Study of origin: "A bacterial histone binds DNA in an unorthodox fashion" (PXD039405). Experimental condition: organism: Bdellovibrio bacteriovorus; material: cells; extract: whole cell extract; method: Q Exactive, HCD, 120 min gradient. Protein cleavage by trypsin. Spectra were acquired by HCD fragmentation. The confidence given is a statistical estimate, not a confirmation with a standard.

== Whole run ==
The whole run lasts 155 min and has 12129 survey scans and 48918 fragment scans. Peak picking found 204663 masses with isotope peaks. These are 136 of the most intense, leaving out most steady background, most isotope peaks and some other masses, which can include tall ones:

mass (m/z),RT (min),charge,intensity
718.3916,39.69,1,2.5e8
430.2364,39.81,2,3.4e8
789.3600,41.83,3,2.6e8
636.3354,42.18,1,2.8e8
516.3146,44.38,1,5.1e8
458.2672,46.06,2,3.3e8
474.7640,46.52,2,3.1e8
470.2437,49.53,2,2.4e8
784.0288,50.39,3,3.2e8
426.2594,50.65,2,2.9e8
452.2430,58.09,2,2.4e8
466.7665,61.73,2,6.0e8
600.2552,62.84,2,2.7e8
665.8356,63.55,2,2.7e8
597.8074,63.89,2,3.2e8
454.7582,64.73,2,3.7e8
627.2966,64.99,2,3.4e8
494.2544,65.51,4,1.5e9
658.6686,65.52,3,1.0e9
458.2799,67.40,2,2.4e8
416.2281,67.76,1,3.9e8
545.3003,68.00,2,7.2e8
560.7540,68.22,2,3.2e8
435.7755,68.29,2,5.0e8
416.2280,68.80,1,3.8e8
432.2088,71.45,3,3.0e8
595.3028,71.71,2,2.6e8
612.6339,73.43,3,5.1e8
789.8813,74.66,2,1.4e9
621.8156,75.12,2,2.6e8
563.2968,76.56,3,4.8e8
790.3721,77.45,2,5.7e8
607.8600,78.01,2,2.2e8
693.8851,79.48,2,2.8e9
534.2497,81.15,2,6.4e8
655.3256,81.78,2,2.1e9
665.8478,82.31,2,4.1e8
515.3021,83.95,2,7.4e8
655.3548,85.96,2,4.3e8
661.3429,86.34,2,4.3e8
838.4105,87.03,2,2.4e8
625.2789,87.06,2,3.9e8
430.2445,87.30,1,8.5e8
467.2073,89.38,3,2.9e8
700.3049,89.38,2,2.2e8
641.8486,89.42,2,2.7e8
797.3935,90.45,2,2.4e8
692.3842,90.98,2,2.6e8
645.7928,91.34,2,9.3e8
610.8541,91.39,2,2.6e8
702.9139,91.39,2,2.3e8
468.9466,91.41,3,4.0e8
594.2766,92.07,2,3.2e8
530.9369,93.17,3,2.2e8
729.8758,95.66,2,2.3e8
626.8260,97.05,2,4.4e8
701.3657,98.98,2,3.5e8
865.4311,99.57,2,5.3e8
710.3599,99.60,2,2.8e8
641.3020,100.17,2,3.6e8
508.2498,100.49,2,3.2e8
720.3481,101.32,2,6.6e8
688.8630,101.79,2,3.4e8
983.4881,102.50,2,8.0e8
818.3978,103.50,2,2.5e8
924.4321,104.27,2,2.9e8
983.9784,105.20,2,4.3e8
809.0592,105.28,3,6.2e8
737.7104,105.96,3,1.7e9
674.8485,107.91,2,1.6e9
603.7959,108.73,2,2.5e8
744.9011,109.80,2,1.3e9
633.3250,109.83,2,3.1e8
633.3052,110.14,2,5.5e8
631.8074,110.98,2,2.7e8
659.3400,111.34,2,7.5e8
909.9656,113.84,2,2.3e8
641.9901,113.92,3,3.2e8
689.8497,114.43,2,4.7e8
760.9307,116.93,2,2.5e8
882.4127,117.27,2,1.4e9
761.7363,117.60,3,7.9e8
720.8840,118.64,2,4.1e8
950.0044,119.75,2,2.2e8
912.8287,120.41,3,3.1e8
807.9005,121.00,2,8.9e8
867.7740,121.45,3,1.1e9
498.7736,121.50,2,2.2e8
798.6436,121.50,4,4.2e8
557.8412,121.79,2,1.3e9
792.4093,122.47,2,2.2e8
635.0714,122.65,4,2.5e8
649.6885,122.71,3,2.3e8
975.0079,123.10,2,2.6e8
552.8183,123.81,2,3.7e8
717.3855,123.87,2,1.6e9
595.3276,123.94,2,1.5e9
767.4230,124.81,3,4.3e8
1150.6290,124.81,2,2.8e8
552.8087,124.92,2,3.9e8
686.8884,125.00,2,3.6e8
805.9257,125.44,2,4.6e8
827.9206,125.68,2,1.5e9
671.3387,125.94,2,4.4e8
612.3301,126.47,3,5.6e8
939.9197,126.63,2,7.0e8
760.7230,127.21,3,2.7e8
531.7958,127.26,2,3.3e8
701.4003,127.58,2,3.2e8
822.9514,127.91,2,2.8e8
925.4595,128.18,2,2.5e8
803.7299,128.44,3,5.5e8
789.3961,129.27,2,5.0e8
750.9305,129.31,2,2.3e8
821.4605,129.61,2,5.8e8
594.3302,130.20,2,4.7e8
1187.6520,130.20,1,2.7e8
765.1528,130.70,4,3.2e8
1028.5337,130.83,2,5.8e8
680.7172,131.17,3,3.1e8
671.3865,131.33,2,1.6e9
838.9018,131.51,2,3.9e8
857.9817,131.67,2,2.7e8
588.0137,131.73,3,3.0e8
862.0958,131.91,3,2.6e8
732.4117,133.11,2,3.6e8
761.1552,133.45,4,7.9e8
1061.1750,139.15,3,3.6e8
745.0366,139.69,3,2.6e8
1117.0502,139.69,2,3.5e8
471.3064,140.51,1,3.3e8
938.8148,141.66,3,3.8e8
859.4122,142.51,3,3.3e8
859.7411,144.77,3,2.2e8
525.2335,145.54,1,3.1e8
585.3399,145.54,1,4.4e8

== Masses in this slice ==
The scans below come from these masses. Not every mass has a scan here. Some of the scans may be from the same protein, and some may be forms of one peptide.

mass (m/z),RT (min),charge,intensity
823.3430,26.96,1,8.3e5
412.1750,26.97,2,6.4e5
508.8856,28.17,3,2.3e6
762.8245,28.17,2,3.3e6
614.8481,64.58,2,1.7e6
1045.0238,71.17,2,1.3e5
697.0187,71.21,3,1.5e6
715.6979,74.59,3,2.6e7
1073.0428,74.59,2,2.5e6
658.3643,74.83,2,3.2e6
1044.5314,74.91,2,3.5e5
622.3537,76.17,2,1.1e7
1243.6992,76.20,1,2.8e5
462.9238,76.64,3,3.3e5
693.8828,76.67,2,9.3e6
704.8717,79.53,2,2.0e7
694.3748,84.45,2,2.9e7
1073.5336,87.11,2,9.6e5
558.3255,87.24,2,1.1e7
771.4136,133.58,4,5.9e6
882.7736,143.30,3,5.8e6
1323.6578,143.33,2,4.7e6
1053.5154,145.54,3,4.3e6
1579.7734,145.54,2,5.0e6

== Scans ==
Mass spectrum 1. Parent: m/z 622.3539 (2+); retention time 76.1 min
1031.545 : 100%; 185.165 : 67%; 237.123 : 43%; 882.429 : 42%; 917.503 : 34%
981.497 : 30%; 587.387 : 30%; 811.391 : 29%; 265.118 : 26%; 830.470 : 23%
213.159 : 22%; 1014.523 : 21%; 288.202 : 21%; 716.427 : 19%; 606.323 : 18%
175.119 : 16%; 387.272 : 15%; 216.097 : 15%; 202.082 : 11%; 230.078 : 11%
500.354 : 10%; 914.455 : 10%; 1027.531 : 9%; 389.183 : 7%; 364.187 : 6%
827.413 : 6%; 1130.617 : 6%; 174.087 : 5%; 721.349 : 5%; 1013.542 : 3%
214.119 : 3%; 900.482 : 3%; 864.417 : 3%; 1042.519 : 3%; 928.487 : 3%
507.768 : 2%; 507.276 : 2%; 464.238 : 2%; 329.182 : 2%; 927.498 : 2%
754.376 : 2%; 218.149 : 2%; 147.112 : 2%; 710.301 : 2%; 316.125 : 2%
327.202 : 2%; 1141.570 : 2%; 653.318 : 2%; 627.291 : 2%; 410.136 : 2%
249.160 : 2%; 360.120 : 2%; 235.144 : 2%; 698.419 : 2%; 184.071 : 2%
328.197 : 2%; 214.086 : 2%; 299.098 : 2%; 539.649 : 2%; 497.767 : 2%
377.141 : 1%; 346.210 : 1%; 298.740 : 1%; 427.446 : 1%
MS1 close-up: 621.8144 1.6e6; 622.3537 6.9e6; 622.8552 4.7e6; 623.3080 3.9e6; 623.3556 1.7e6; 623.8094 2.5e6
Top candidate: LVNSNESIVLR
Conf.: 99%
From: PilZ domain-containing protein (Bd2880, Q6MJA1)
Peaks accounted for: 174.09 [NS-CO internal] | 175.12 [y1] | 184.07 [NS-H2O internal] | 185.17 [a2] | 202.08 [NS internal] | 213.16 [b2] | 214.12 [VN internal] | 288.20 [y2] | 316.13 [NSN internal] | 327.20 [b3] | 387.27 [y3] | 500.35 [y4] | 507.28 [y9-H2O 2+] | 507.77 [y9-NH3 2+] | 587.39 [y5] | 698.42 [y6-H2O] | 716.43 [y6] | 830.47 [y7] | 900.48 [y8-NH3] | 917.50 [y8] | 1013.54 [y9-H2O] | 1014.52 [y9-NH3] | 1031.55 [y9] | 1130.62 [y10]
Likely co-fragmented peptide: TNLSSLYTSEK (2+), giving 147.11 [y1] | 216.10 [b2] | 329.18 [b3] | 827.41 [y7] | 1027.53 [y9] | 1141.57 [y10]

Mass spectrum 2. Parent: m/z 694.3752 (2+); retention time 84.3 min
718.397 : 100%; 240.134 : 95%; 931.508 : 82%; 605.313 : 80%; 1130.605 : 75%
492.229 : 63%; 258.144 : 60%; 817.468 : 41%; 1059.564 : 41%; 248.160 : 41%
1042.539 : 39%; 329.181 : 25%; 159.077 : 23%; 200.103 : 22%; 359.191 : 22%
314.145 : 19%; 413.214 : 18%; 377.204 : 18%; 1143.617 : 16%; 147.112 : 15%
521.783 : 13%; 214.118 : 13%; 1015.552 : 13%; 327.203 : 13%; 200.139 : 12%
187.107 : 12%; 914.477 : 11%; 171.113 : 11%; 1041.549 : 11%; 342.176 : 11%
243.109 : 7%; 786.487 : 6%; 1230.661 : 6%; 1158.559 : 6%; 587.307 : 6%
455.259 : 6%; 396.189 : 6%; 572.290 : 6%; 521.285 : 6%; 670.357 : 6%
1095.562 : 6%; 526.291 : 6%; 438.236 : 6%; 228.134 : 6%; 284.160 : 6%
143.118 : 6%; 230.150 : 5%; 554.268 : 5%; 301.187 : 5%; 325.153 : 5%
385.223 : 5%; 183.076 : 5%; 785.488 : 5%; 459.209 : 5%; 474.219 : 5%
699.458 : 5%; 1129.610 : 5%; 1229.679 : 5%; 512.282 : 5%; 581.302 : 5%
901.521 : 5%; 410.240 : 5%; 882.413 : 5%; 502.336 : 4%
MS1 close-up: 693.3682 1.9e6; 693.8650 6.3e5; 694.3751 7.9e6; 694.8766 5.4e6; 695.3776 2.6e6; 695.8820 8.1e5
Top candidate: ASVAQNVILN(deam)ETK
Conf.: 99%
From: Major outer membrane protein (Bd0427, Q6MQN4)
Peaks accounted for: 143.12 [VA-CO internal] | 147.11 [y1] | 159.08 [b2] | 171.11 [VA internal] | 187.11 [SV internal] | 200.10 [AQ internal] | 214.12 [NV internal] | 230.15 [a3] | 240.13 [b3-H2O] | 243.11 [QN internal] | 248.16 [y2] | 258.14 [b3] | 301.19 [a4] | 314.15 [AQN internal] | 327.20 [NVI internal] | 329.18 [b4] | 342.18 [QNV internal] | 359.19 [y3-H2O] | 377.20 [y3] | 413.21 [VAQN internal] | 455.26 [QNVI internal] | 459.21 [LN(deam)ET internal] | 474.22 [y4-H2O] | 492.23 [y4] | 521.29 [y9-H2O 2+] | 587.31 [y5-H2O] | 605.31 [y5] | 670.36 [b7] | 718.40 [y6] | 817.47 [y7] | 914.48 [y8-NH3] | 931.51 [y8] | 1041.55 [y9-H2O] | 1042.54 [y9-NH3] | 1059.56 [y9] | 1130.61 [y10] | 1229.68 [y11]

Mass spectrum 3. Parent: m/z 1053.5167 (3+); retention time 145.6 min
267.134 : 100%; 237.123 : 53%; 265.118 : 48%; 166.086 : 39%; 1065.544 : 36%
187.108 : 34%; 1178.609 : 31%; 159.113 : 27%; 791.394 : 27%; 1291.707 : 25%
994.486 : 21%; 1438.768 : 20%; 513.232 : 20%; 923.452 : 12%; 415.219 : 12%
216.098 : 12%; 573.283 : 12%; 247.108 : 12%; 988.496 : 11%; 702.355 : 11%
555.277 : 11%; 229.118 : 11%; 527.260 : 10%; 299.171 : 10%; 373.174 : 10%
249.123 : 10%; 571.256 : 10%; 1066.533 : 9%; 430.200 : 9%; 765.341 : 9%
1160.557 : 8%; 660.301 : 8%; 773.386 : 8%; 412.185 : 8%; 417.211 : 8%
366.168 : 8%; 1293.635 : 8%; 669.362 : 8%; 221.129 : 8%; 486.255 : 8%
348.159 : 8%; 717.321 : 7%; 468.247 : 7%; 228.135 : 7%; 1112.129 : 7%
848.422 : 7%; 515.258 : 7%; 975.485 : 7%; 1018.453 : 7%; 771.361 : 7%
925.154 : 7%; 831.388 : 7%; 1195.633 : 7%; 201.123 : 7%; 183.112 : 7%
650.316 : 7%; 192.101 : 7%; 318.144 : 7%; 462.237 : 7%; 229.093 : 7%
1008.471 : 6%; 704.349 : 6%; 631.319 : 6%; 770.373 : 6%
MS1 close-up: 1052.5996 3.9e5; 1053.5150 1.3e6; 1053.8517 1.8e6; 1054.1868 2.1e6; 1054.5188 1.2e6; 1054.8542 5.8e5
Top candidate: SVIDASFAGSTTGVINANNLFSQVAYTYTF
Conf.: 90%
From: Major outer membrane protein (Bd0427, Q6MQN4)
Peaks accounted for: 159.11 [a2] | 166.09 [y1] | 187.11 [b2] | 201.12 [ID-CO internal] | 216.10 [SQ internal] | 228.14 [IN internal] | 229.09 [NN internal] | 229.12 [ID internal] | 237.12 [YT-CO internal] | 247.11 [YT-H2O internal] | 249.12 [y2-H2O] | 265.12 [YT internal] | 267.13 [y2] | 299.17 [INA internal] | 348.16 [TYT-H2O internal] | 366.17 [TYT internal] | 412.19 [y3-H2O] | 415.22 [b4] | 430.20 [y3] | 462.24 [NLFS internal] | 468.25 [b5-H2O] | 486.26 [b5] | 513.23 [y4-H2O] | 555.28 [b6-H2O] | 573.28 [b6] | 702.36 [b7-H2O] | 765.34 [y6] | 773.39 [b8-H2O] | 791.39 [b8] | 848.42 [b9] | 1293.64 [b14]

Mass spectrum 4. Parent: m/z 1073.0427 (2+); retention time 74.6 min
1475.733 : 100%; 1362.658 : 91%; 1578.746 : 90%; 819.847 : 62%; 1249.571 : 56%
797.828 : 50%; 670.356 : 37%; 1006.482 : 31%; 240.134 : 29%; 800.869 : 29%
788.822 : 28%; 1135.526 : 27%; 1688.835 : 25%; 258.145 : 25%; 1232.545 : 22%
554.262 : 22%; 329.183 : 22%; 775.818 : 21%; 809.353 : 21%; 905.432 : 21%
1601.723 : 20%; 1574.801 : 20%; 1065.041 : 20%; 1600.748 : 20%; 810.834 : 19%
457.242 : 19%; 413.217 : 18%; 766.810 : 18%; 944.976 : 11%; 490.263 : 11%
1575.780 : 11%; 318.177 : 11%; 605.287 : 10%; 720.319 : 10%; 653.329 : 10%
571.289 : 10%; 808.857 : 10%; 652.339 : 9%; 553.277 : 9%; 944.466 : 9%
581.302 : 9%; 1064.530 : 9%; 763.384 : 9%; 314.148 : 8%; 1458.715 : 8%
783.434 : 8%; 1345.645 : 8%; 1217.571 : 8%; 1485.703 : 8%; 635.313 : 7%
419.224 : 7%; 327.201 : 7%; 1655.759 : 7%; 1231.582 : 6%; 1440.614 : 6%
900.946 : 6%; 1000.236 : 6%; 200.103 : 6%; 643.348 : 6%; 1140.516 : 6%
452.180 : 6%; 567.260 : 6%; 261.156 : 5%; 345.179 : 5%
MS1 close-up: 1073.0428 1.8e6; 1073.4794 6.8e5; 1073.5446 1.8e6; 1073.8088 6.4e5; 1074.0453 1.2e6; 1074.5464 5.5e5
Compared with scan 2, this peptide measures about 757.33 Da heavier. Shared peaks include scan 2's b3, b4 and b7. Shifted by that mass: that scan's y4 to 1249.57 (y11 here), y5 to 1362.66 (y12 here), y6 to 1475.73 (y13 here), y7 to 1574.80 (y14 here), y8 to 1688.84 (y15 here).
Top candidate: ASVAQNVILNETK(cam)DDATGNK
Conf.: 90%
From: Major outer membrane protein (Bd0427, Q6MQN4)
Peaks accounted for: 200.10 [AQ internal] | 240.13 [b3-H2O] | 258.15 [b3] | 261.16 [y2] | 314.15 [AQN internal] | 318.18 [y3] | 327.20 [NVI internal] | 329.18 [b4] | 413.22 [VAQN internal] | 419.22 [y4] | 457.24 [b5] | 490.26 [y5] | 553.28 [b6-H2O] | 554.26 [b6-NH3] | 571.29 [b6] | 605.29 [y6] | 652.34 [b7-H2O] | 653.33 [b7-NH3] | 670.36 [b7] | 720.32 [y7] | 783.43 [b8] | 905.43 [y8] | 944.47 [y17 2+] | 944.98 [y17 2+ iso1] | 1006.48 [y9] | 1064.53 [p-NH3 2+] | 1065.04 [p-NH3 2+ iso1] | 1135.53 [y10] | 1232.55 [y11-NH3] | 1249.57 [y11] | 1345.65 [y12-NH3] | 1362.66 [y12] | 1458.72 [y13-NH3] | 1475.73 [y13] | 1574.80 [y14] | 1688.84 [y15]

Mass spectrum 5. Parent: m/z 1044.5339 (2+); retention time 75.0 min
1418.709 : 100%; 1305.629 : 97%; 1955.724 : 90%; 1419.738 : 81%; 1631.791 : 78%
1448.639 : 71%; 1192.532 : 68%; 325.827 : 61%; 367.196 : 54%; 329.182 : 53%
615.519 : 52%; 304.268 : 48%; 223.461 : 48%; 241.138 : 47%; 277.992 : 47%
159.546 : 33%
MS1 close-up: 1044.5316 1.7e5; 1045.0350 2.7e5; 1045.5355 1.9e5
Compared with scan 4, the neutral mass is about 57.02 Da lighter. The peaks in common include that scan's b4. Moved by the same mass: that scan's y11 to 1192.53, y12 to 1305.63, y13 to 1418.71, y15 to 1631.79.
Top candidate: ASVAQNVILNETKDDATGNK
Conf.: 90%
From: Major outer membrane protein (Bd0427, Q6MQN4)
Peaks accounted for: 329.18 [b4] | 1192.53 [y11] | 1305.63 [y12] | 1418.71 [y13] | 1631.79 [y15]

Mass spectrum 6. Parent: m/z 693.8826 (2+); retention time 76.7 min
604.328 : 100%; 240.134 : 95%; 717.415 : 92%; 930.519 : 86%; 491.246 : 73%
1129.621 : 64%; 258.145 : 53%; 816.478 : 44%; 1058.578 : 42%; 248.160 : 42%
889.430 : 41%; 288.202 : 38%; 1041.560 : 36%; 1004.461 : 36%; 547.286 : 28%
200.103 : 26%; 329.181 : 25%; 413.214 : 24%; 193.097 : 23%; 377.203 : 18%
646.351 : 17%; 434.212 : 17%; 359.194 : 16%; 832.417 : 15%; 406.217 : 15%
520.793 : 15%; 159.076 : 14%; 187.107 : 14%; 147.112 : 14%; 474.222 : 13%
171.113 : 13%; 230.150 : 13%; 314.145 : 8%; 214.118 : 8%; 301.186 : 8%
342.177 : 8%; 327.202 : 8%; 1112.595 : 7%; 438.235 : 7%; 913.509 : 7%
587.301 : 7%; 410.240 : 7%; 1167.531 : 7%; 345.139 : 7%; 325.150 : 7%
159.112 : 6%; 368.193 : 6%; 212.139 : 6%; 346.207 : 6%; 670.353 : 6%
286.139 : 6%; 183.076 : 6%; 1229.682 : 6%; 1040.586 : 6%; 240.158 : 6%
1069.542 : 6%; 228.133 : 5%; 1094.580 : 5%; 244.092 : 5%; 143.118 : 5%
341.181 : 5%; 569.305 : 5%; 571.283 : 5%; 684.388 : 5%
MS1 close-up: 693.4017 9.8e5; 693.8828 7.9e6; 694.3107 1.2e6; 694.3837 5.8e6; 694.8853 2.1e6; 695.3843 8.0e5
Compared with scan 2, this peptide measures about 0.99 Da lighter. The peaks in common include scan 2's b2, b3, b4, b7, y1, y2 and y3. Shifted by that mass: scan 2's y4 to 491.25, y5 to 604.33, y6 to 717.42, y7 to 816.48, y8 to 930.52.
Top candidate: ASVAQNVILNETK
Conf.: 99%
From: Major outer membrane protein (Bd0427, Q6MQN4)
Peaks accounted for: 143.12 [VA-CO internal] | 147.11 [y1] | 159.08 [b2] | 159.11 [SV-CO internal] | 171.11 [VA internal] | 187.11 [SV internal] | 200.10 [AQ internal] | 214.12 [NV internal] | 228.13 [LN internal] | 230.15 [a3] | 240.13 [b3-H2O] | 244.09 [NE internal] | 248.16 [y2] | 258.15 [b3] | 301.19 [a4] | 314.15 [AQN internal] | 327.20 [NVI internal] | 329.18 [b4] | 342.18 [QNV internal] | 345.14 [NET internal] | 359.19 [y3-H2O] | 377.20 [y3] | 413.21 [VAQN internal] | 474.22 [y4-NH3] | 491.25 [y4] | 520.79 [y9-H2O 2+] | 571.28 [b6] | 587.30 [y5-NH3] | 604.33 [y5] | 670.35 [b7] | 717.42 [y6] | 816.48 [y7] | 930.52 [y8] | 1041.56 [y9-NH3] | 1058.58 [y9] | 1112.60 [y10-NH3] | 1129.62 [y10]

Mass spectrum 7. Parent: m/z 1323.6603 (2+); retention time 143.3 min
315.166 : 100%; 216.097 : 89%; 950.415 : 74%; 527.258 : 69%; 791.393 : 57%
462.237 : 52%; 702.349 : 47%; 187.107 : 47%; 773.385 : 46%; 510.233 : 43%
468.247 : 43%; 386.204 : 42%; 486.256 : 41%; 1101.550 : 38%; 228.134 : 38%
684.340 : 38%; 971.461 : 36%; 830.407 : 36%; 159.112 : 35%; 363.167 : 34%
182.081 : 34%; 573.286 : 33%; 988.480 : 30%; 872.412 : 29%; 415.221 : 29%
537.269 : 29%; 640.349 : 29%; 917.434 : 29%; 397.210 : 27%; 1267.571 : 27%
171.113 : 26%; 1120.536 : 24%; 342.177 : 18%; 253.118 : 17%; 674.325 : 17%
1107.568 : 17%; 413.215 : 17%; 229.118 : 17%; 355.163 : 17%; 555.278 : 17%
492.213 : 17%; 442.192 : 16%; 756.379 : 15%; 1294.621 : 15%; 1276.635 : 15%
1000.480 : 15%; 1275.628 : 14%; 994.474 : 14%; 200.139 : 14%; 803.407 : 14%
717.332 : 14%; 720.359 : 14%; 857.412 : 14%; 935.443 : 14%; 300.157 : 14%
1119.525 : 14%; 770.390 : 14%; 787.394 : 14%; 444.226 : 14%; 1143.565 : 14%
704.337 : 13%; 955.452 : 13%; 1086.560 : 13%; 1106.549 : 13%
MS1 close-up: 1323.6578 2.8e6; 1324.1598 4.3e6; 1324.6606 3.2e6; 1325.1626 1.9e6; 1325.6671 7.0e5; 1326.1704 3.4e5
Relative to scan 3, this peptide measures about 512.22 Da lighter. Recurring here: that scan's b2, b4, b5, b6 and b8. Moved by the same mass: that scan's y6 to 253.12 (y2 here).
Top candidate: SVIDASFAGSTTGVINANNLFSQVAY
Conf.: 90%
From: Major outer membrane protein (Bd0427, Q6MQN4)
Peaks accounted for: 159.11 [a2] | 182.08 [y1] | 187.11 [b2] | 216.10 [AGS internal] | 253.12 [y2] | 300.16 [IDA internal] | 315.17 [SQV internal] | 342.18 [NNL internal] | 363.17 [FSQ internal] | 386.20 [SQVA internal] | 397.21 [b4-H2O] | 413.22 [INAN internal] | 415.22 [b4] | 462.24 [y4-H2O] | 468.25 [b5-H2O] | 486.26 [b5] | 555.28 [b6-H2O] | 573.29 [b6] | 702.35 [b7-H2O] | 720.36 [b7] | 773.39 [b8-H2O] | 791.39 [b8] | 830.41 [b9-H2O] | 917.43 [b10-H2O] | 935.44 [b10] | 1119.53 [b12-H2O] | 1275.63 [b14-H2O] | 1276.64 [b14-H2O iso1]

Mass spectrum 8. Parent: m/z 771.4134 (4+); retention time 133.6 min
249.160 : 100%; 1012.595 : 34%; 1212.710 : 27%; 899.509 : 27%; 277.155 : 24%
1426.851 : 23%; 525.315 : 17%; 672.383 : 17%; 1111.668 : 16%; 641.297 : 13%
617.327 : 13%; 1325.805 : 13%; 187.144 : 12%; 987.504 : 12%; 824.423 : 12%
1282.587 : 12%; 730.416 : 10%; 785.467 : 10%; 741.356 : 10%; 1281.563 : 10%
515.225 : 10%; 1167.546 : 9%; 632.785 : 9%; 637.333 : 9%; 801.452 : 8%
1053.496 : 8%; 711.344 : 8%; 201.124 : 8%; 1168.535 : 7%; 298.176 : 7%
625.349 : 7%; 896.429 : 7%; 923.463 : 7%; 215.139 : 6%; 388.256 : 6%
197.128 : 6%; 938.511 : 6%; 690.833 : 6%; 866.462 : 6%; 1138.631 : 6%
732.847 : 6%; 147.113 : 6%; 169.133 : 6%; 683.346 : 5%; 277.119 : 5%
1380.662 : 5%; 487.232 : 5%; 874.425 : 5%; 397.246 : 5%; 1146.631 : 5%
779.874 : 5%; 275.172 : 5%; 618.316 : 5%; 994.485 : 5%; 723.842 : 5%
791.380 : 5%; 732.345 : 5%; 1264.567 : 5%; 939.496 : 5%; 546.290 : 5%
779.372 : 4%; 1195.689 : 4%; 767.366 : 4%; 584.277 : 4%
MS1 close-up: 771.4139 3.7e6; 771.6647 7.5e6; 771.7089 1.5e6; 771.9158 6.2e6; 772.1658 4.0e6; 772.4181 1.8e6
Top candidate: YLFETHPVINDNNVTLTVLNLFHLQK
Conf.: 99%
From: PilZ domain-containing protein (Bd2880, Q6MJA1)
Peaks accounted for: 147.11 [y1] | 169.13 [PV-CO internal] | 187.14 [TL-CO internal] | 197.13 [PV internal] | 201.12 [VT internal] | 215.14 [TL internal] | 249.16 [a2] | 275.17 [y2] | 277.12 [FE internal] | 277.16 [b2] | 388.26 [y3] | 515.23 [FETH internal] | 525.32 [y4] | 672.38 [y5] | 779.37 [b13 2+] | 779.87 [b13 2+ iso1] | 785.47 [y6] | 791.38 [b6] | 899.51 [y7] | 1012.60 [y8] | 1111.67 [y9] | 1146.63 [y20 2+] | 1195.69 [y10-NH3] | 1212.71 [y10] | 1325.81 [y11] | 1426.85 [y12]
Likely co-fragmented peptide: AIYFHSTFEADTQAIAELER (3+), giving 546.29 [y4] | 617.33 [y5] | 730.42 [y6] | 801.45 [y7] | 1167.55 [b10]

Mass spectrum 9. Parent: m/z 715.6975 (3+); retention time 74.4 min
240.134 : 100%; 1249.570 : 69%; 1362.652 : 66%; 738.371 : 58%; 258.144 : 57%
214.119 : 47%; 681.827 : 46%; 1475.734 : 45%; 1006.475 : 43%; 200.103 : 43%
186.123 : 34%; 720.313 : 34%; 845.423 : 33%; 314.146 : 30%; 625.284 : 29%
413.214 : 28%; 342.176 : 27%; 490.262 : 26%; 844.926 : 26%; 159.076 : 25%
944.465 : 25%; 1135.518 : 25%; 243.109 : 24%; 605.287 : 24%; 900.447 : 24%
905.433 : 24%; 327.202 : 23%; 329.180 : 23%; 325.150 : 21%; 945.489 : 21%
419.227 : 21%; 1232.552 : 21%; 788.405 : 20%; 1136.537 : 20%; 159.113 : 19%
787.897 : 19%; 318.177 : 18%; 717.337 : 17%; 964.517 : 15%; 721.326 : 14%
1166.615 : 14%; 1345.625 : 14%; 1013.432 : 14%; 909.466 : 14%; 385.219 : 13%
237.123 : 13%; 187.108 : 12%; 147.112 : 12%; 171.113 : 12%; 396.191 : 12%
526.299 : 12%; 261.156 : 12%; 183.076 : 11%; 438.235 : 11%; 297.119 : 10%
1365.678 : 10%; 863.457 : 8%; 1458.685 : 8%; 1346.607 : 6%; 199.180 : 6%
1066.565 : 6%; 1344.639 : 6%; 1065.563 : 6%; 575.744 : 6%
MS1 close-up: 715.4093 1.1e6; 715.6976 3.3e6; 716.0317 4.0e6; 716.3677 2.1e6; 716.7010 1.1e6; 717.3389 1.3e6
Same neutral mass as scan 4, at another charge and at about the same time. The peaks in common include scan 4's y7, y8, y9, y10, y11, y12, y13 and y17 2+.
Top candidate: ASVAQNVILNETK(cam)DDATGNK
Conf.: 90%
From: Major outer membrane protein (Bd0427, Q6MQN4)
Peaks accounted for: 147.11 [y1] | 159.08 [b2] | 159.11 [SV-CO internal] | 171.11 [VA internal] | 186.12 [NV-CO internal] | 187.11 [SV internal] | 200.10 [AQ internal] | 214.12 [NV internal] | 237.12 [y5-NH3 2+] | 240.13 [b3-H2O] | 243.11 [QN internal] | 258.14 [b3] | 261.16 [y2] | 314.15 [AQN internal] | 318.18 [y3] | 327.20 [NVI internal] | 329.18 [b4] | 342.18 [QNV internal] | 413.21 [VAQN internal] | 419.23 [y4] | 490.26 [y5] | 605.29 [y6] | 625.28 [y11 2+] | 681.83 [y12 2+] | 720.31 [y7] | 738.37 [y13 2+] | 787.90 [y14 2+] | 788.41 [y14 2+ iso1] | 844.93 [y15 2+] | 845.42 [y15 2+ iso1] | 900.45 [y16-NH3 2+] | 905.43 [y8] | 944.47 [y17 2+] | 1006.48 [y9] | 1135.52 [y10] | 1232.55 [y11-NH3] | 1249.57 [y11] | 1344.64 [y12-H2O] | 1345.63 [y12-NH3] | 1362.65 [y12] | 1458.69 [y13-NH3] | 1475.73 [y13]

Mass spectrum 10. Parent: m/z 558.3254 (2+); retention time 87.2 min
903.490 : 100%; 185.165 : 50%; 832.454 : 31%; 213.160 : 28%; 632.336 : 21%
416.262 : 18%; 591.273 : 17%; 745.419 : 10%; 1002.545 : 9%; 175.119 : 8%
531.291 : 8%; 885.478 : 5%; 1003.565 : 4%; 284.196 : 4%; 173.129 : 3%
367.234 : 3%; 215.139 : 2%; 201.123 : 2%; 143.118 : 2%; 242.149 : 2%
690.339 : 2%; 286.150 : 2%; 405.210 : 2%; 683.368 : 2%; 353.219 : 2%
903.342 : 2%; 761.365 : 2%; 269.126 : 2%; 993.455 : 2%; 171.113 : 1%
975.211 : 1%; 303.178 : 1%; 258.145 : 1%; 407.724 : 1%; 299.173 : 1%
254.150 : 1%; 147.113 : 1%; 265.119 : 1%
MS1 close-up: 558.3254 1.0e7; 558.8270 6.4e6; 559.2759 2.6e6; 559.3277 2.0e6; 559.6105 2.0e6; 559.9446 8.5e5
Top candidate: IVASLTDLQR
Conf.: 99%
From: PilZ domain-containing protein (Bd2880, Q6MJA1)
Peaks accounted for: 143.12 [VA-CO internal] | 171.11 [VA internal] | 173.13 [SL-CO internal] | 175.12 [y1] | 185.17 [a2] | 201.12 [SL internal] | 213.16 [b2] | 215.14 [LT internal] | 242.15 [LQ internal] | 258.15 [VAS internal] | 284.20 [b3] | 286.15 [y2-NH3] | 303.18 [y2] | 353.22 [b4-H2O] | 407.72 [y7-H2O 2+] | 416.26 [y3] | 531.29 [y4] | 632.34 [y5] | 745.42 [y6] | 832.45 [y7] | 885.48 [y8-H2O] | 903.49 [y8] | 1002.55 [y9]
Likely co-fragmented peptide: ELGIQAASDTVGETER (3+), giving 405.21 [y3] | 591.27 [y5] | 683.37 [b7] | 690.34 [y6] | 993.46 [y9]

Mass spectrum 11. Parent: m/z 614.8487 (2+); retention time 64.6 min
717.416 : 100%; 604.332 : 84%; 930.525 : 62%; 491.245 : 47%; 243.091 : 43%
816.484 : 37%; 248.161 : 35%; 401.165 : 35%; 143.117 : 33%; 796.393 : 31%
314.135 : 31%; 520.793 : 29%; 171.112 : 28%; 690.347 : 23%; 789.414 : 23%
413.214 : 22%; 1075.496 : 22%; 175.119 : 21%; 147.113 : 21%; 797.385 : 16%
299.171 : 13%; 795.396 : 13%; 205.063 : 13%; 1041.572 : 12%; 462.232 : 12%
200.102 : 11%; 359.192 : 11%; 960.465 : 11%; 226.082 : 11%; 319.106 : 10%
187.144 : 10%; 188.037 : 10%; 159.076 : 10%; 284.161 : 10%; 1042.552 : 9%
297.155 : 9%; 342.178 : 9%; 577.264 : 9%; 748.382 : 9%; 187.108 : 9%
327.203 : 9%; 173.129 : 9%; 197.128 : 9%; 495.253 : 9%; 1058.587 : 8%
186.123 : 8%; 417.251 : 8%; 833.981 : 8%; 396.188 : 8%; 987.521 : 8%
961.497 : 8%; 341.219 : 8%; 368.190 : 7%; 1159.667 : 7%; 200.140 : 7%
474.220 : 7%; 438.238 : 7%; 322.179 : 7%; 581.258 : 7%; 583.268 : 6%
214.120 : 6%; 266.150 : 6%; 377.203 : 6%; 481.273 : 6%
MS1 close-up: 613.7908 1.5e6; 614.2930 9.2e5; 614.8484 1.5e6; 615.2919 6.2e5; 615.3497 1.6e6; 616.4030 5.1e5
Against scan 6, this peptide measures about 158.07 Da lighter. Shared peaks include scan 6's y2, y3, y4, y5, y6, y7, y8 and y9. Shifted by that mass: scan 6's b4 to 171.11 (b2 here), b6 to 413.21 (b4 here).
Top candidate: VAQNVILNETK
Conf.: 99%
From: Major outer membrane protein (Bd0427, Q6MQN4)
Peaks accounted for: 143.12 [a2] | 147.11 [y1] | 171.11 [b2] | 186.12 [NV-CO internal] | 200.10 [AQ internal] | 214.12 [NV internal] | 248.16 [y2] | 299.17 [b3] | 327.20 [NVI internal] | 341.22 [ILN internal] | 342.18 [QNV internal] | 359.19 [y3-H2O] | 377.20 [y3] | 396.19 [b4-NH3] | 413.21 [b4] | 474.22 [y4-NH3] | 491.25 [y4] | 495.25 [b5-NH3] | 520.79 [y9-H2O 2+] | 604.33 [y5] | 717.42 [y6] | 816.48 [y7] | 930.53 [y8] | 1058.59 [y9]

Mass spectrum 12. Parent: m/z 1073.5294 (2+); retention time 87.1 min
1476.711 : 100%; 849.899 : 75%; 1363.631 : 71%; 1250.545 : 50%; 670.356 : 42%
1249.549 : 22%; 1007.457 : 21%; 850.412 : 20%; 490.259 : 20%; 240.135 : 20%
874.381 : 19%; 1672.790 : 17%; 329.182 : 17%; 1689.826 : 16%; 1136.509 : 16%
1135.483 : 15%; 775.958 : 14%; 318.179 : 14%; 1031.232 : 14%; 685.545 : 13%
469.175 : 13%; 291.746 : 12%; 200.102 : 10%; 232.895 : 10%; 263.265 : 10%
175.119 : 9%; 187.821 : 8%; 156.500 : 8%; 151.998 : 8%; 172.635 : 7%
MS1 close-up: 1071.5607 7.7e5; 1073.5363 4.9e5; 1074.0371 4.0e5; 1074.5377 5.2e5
Top candidate: ASVAQNVILNETK(cm)DDATGNK
Conf.: 35%
From: Major outer membrane protein (Bd0427, Q6MQN4), if the peptide is right
Peaks accounted for: 200.10 [AQ internal] | 240.14 [b3-H2O] | 318.18 [y3] | 329.18 [b4] | 490.26 [y5] | 670.36 [b7] | 1007.46 [y9] | 1136.51 [y10] | 1250.55 [y11] | 1363.63 [y12] | 1476.71 [y13] | 1672.79 [y15-NH3] | 1689.83 [y15]

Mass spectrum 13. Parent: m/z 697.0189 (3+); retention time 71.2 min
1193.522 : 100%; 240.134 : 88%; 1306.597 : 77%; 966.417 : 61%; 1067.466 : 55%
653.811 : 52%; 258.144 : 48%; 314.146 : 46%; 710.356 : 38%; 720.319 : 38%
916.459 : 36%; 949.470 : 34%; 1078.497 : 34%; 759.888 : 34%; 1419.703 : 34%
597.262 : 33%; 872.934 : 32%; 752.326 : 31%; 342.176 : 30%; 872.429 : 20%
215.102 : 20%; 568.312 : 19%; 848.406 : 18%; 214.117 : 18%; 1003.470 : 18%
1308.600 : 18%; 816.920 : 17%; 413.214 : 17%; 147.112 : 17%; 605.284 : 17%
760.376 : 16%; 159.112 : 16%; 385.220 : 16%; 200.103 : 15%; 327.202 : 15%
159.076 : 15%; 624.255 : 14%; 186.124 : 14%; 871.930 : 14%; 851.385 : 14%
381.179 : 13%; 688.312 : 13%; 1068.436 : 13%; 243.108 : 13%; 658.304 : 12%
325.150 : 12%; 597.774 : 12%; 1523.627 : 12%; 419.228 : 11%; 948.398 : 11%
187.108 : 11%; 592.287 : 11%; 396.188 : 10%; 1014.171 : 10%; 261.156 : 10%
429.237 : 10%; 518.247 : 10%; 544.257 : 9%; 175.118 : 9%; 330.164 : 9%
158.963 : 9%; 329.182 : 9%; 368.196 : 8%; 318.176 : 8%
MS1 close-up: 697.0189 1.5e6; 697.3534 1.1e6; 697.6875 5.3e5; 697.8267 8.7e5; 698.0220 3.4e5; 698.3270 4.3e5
Against scan 5, the neutral mass is about 0.98 Da heavier. Recurring here: that scan's b4. Moved by the same mass: that scan's y11 to 1193.52, y12 to 1306.60, y13 to 1419.70.
Top candidate: ASVAQNVILN(deam)ETKDDATGNK
Conf.: 99%
From: Major outer membrane protein (Bd0427, Q6MQN4)
Peaks accounted for: 147.11 [y1] | 159.08 [b2] | 159.11 [SV-CO internal] | 186.12 [NV-CO internal] | 187.11 [SV internal] | 200.10 [AQ internal] | 214.12 [NV internal] | 240.13 [b3-H2O] | 243.11 [QN internal] | 258.14 [b3] | 261.16 [y2] | 314.15 [AQN internal] | 318.18 [y3] | 327.20 [NVI internal] | 329.18 [b4] | 342.18 [QNV internal] | 413.21 [VAQN internal] | 419.23 [y4] | 597.26 [y11 2+] | 605.28 [y6] | 653.81 [y12 2+] | 710.36 [y13 2+] | 720.32 [y7] | 759.89 [y14 2+] | 816.92 [y15 2+] | 848.41 [y8] | 871.93 [y16-H2O 2+] | 872.43 [y16-NH3 2+] | 872.93 [y16-NH3 2+ iso1] | 916.46 [y17 2+] | 949.47 [y9] | 1078.50 [y10] | 1193.52 [y11] | 1306.60 [y12] | 1419.70 [y13]

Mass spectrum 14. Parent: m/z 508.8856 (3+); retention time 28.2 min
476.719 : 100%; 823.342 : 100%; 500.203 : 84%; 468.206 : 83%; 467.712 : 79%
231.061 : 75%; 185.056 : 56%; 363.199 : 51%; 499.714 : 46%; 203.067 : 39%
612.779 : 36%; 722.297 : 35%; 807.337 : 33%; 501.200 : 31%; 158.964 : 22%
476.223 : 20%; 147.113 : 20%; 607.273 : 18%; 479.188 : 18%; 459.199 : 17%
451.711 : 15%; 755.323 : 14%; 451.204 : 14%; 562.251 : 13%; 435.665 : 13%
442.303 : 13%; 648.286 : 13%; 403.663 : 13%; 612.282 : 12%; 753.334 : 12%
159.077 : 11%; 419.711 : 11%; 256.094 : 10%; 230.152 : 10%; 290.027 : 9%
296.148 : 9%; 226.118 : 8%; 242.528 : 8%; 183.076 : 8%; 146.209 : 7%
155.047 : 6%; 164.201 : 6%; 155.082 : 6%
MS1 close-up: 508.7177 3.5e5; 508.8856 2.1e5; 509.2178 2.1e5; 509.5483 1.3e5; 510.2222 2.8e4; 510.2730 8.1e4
Top candidate: DDATGNKTDEDSTR
Conf.: 99%
From: Major outer membrane protein (Bd0427, Q6MQN4)
Peaks accounted for: 203.07 [a2] | 231.06 [b2] | 363.20 [y3] | 403.66 [y7-NH3 2+] | 467.71 [y8-NH3 2+] | 476.22 [y8 2+] | 607.27 [y5] | 612.28 [y11 2+] | 722.30 [y6] | 823.34 [y7]

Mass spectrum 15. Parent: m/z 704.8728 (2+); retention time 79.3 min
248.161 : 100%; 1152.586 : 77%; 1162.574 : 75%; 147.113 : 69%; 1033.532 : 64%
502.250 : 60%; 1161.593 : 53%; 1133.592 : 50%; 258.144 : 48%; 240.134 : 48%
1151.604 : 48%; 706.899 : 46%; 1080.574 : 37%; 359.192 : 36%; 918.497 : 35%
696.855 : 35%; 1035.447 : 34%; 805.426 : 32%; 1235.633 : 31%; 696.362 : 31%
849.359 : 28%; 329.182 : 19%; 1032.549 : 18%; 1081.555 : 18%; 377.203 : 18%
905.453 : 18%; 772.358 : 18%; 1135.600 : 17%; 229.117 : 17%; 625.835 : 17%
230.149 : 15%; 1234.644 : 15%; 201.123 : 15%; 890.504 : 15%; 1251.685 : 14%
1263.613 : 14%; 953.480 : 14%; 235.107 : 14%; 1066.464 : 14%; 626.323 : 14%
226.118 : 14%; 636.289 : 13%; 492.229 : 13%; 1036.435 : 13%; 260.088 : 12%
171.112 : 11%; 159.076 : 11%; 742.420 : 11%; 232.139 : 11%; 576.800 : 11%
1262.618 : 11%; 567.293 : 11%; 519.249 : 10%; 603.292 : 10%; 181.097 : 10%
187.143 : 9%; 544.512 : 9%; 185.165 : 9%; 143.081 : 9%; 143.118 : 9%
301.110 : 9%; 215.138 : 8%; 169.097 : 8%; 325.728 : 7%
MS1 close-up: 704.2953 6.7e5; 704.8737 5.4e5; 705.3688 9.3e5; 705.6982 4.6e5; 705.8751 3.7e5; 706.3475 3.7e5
Top candidate: unidentified

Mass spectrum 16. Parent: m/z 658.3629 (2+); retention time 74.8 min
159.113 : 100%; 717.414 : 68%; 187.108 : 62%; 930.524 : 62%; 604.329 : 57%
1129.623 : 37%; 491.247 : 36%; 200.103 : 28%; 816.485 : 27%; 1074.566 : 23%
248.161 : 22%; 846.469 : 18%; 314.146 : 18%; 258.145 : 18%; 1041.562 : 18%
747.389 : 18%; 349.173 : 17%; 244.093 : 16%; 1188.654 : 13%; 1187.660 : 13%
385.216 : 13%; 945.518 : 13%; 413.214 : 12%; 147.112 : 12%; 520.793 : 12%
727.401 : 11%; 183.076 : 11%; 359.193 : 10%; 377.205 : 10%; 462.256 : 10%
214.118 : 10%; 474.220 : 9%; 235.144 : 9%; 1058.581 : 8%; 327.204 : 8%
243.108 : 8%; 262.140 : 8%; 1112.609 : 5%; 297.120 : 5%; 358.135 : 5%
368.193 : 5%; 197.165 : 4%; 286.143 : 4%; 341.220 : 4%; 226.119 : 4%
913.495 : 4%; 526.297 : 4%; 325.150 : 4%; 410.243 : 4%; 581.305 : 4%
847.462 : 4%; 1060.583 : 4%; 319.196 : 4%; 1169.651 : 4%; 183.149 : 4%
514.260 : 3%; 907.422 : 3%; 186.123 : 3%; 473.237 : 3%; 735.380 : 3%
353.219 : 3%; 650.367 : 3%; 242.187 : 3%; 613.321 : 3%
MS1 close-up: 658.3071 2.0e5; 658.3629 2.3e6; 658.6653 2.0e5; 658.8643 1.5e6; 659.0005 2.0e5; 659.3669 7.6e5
Relative to scan 6, this peptide measures about 71.04 Da lighter. Recurring here: scan 6's y3, y4, y5, y6, y7, y8, y9 and y10. Shifted by that mass: that scan's b3 to 187.11 (b2 here), b4 to 258.15 (b3 here).
Top candidate: SVAQNVILNETK
Conf.: 99%
From: Major outer membrane protein (Bd0427, Q6MQN4)
Peaks accounted for: 147.11 [y1] | 159.11 [a2] | 186.12 [NV-CO internal] | 187.11 [b2] | 200.10 [AQ internal] | 214.12 [NV internal] | 243.11 [QN internal] | 244.09 [NE internal] | 248.16 [y2] | 258.15 [b3] | 314.15 [AQN internal] | 327.20 [NVI internal] | 341.22 [ILN internal] | 359.19 [y3-H2O] | 368.19 [b4-H2O] | 377.21 [y3] | 413.21 [VAQN internal] | 473.24 [y4-H2O] | 474.22 [y4-NH3] | 491.25 [y4] | 520.79 [y9-H2O 2+] | 581.31 [b6-H2O] | 604.33 [y5] | 717.41 [y6] | 816.49 [y7] | 913.50 [y8-NH3] | 930.52 [y8] | 1041.56 [y9-NH3] | 1058.58 [y9] | 1129.62 [y10]

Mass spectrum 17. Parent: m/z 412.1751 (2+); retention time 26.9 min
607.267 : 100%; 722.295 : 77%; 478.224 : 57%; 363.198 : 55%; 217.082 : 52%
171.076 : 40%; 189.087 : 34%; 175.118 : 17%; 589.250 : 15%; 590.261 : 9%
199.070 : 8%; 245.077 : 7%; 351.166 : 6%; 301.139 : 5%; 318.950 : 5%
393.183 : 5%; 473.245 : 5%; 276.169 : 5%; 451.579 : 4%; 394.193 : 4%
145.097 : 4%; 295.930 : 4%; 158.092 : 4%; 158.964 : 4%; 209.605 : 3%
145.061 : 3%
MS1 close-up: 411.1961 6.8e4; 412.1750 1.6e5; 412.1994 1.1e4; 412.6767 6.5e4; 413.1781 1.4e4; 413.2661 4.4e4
Compared with scan 14, this peptide measures about 701.30 Da lighter. Recurring here: scan 14's y3, y5 and y6.
Top candidate: TDEDSTR
Conf.: 99%
From: Major outer membrane protein (Bd0427, Q6MQN4)
Peaks accounted for: 158.09 [y1-NH3] | 175.12 [y1] | 189.09 [a2] | 199.07 [b2-H2O] | 217.08 [b2] | 245.08 [DE internal] | 276.17 [y2] | 363.20 [y3] | 478.22 [y4] | 589.25 [y5-H2O] | 607.27 [y5] | 722.30 [y6]

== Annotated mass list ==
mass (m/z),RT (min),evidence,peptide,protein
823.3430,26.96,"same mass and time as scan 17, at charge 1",TDEDSTR,Major outer membrane protein (Q6MQN4)
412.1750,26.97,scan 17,TDEDSTR,Major outer membrane protein (Q6MQN4)
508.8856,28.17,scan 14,DDATGNKTDEDSTR,Major outer membrane protein (Q6MQN4)
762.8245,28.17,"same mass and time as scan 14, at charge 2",DDATGNKTDEDSTR,Major outer membrane protein (Q6MQN4)
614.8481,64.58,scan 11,VAQNVILNETK,Major outer membrane protein (Q6MQN4)
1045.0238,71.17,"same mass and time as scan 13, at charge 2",ASVAQNVILN(deam)ETKDDATGNK,Major outer membrane protein (Q6MQN4)
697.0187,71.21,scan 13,ASVAQNVILN(deam)ETKDDATGNK,Major outer membrane protein (Q6MQN4)
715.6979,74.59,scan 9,ASVAQNVILNETK(cam)DDATGNK,Major outer membrane protein (Q6MQN4)
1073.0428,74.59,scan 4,ASVAQNVILNETK(cam)DDATGNK,Major outer membrane protein (Q6MQN4)
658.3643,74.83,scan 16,SVAQNVILNETK,Major outer membrane protein (Q6MQN4)
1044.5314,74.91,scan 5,ASVAQNVILNETKDDATGNK,Major outer membrane protein (Q6MQN4)
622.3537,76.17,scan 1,LVNSNESIVLR,PilZ domain-containing protein (Q6MJA1)
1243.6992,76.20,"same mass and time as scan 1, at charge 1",LVNSNESIVLR,PilZ domain-containing protein (Q6MJA1)
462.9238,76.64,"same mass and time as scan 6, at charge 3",ASVAQNVILNETK,Major outer membrane protein (Q6MQN4)
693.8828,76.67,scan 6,ASVAQNVILNETK,Major outer membrane protein (Q6MQN4)
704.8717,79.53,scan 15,unknown,-
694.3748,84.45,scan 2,ASVAQNVILN(deam)ETK,Major outer membrane protein (Q6MQN4)
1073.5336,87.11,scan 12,ASVAQNVILNETK(cm)DDATGNK (only a guess),"Major outer membrane protein (Q6MQN4), if the peptide is right"
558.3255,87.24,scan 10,IVASLTDLQR,PilZ domain-containing protein (Q6MJA1)
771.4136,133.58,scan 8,YLFETHPVINDNNVTLTVLNLFHLQK,PilZ domain-containing protein (Q6MJA1)
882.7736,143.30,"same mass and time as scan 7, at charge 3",SVIDASFAGSTTGVINANNLFSQVAY,Major outer membrane protein (Q6MQN4)
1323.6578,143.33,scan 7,SVIDASFAGSTTGVINANNLFSQVAY,Major outer membrane protein (Q6MQN4)
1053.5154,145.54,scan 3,SVIDASFAGSTTGVINANNLFSQVAYTYTF,Major outer membrane protein (Q6MQN4)
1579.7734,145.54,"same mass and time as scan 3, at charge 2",SVIDASFAGSTTGVINANNLFSQVAYTYTF,Major outer membrane protein (Q6MQN4)

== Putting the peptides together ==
- Scans 1, 8 and 10: 3 peptides of PilZ domain-containing protein (Bd2880, Q6MJA1). These scans cover residues 24-34, 83-108 and 211-220 of its 228 residues.
- Scans 2, 3, 4, 5, 6, 7, 9, 11, 13, 14, 16 and 17: 8 peptides of Major outer membrane protein (Bd0427, Q6MQN4). These scans cover residues 286-312 and 324-353 of its 353 residues. Scan 12 may belong here too.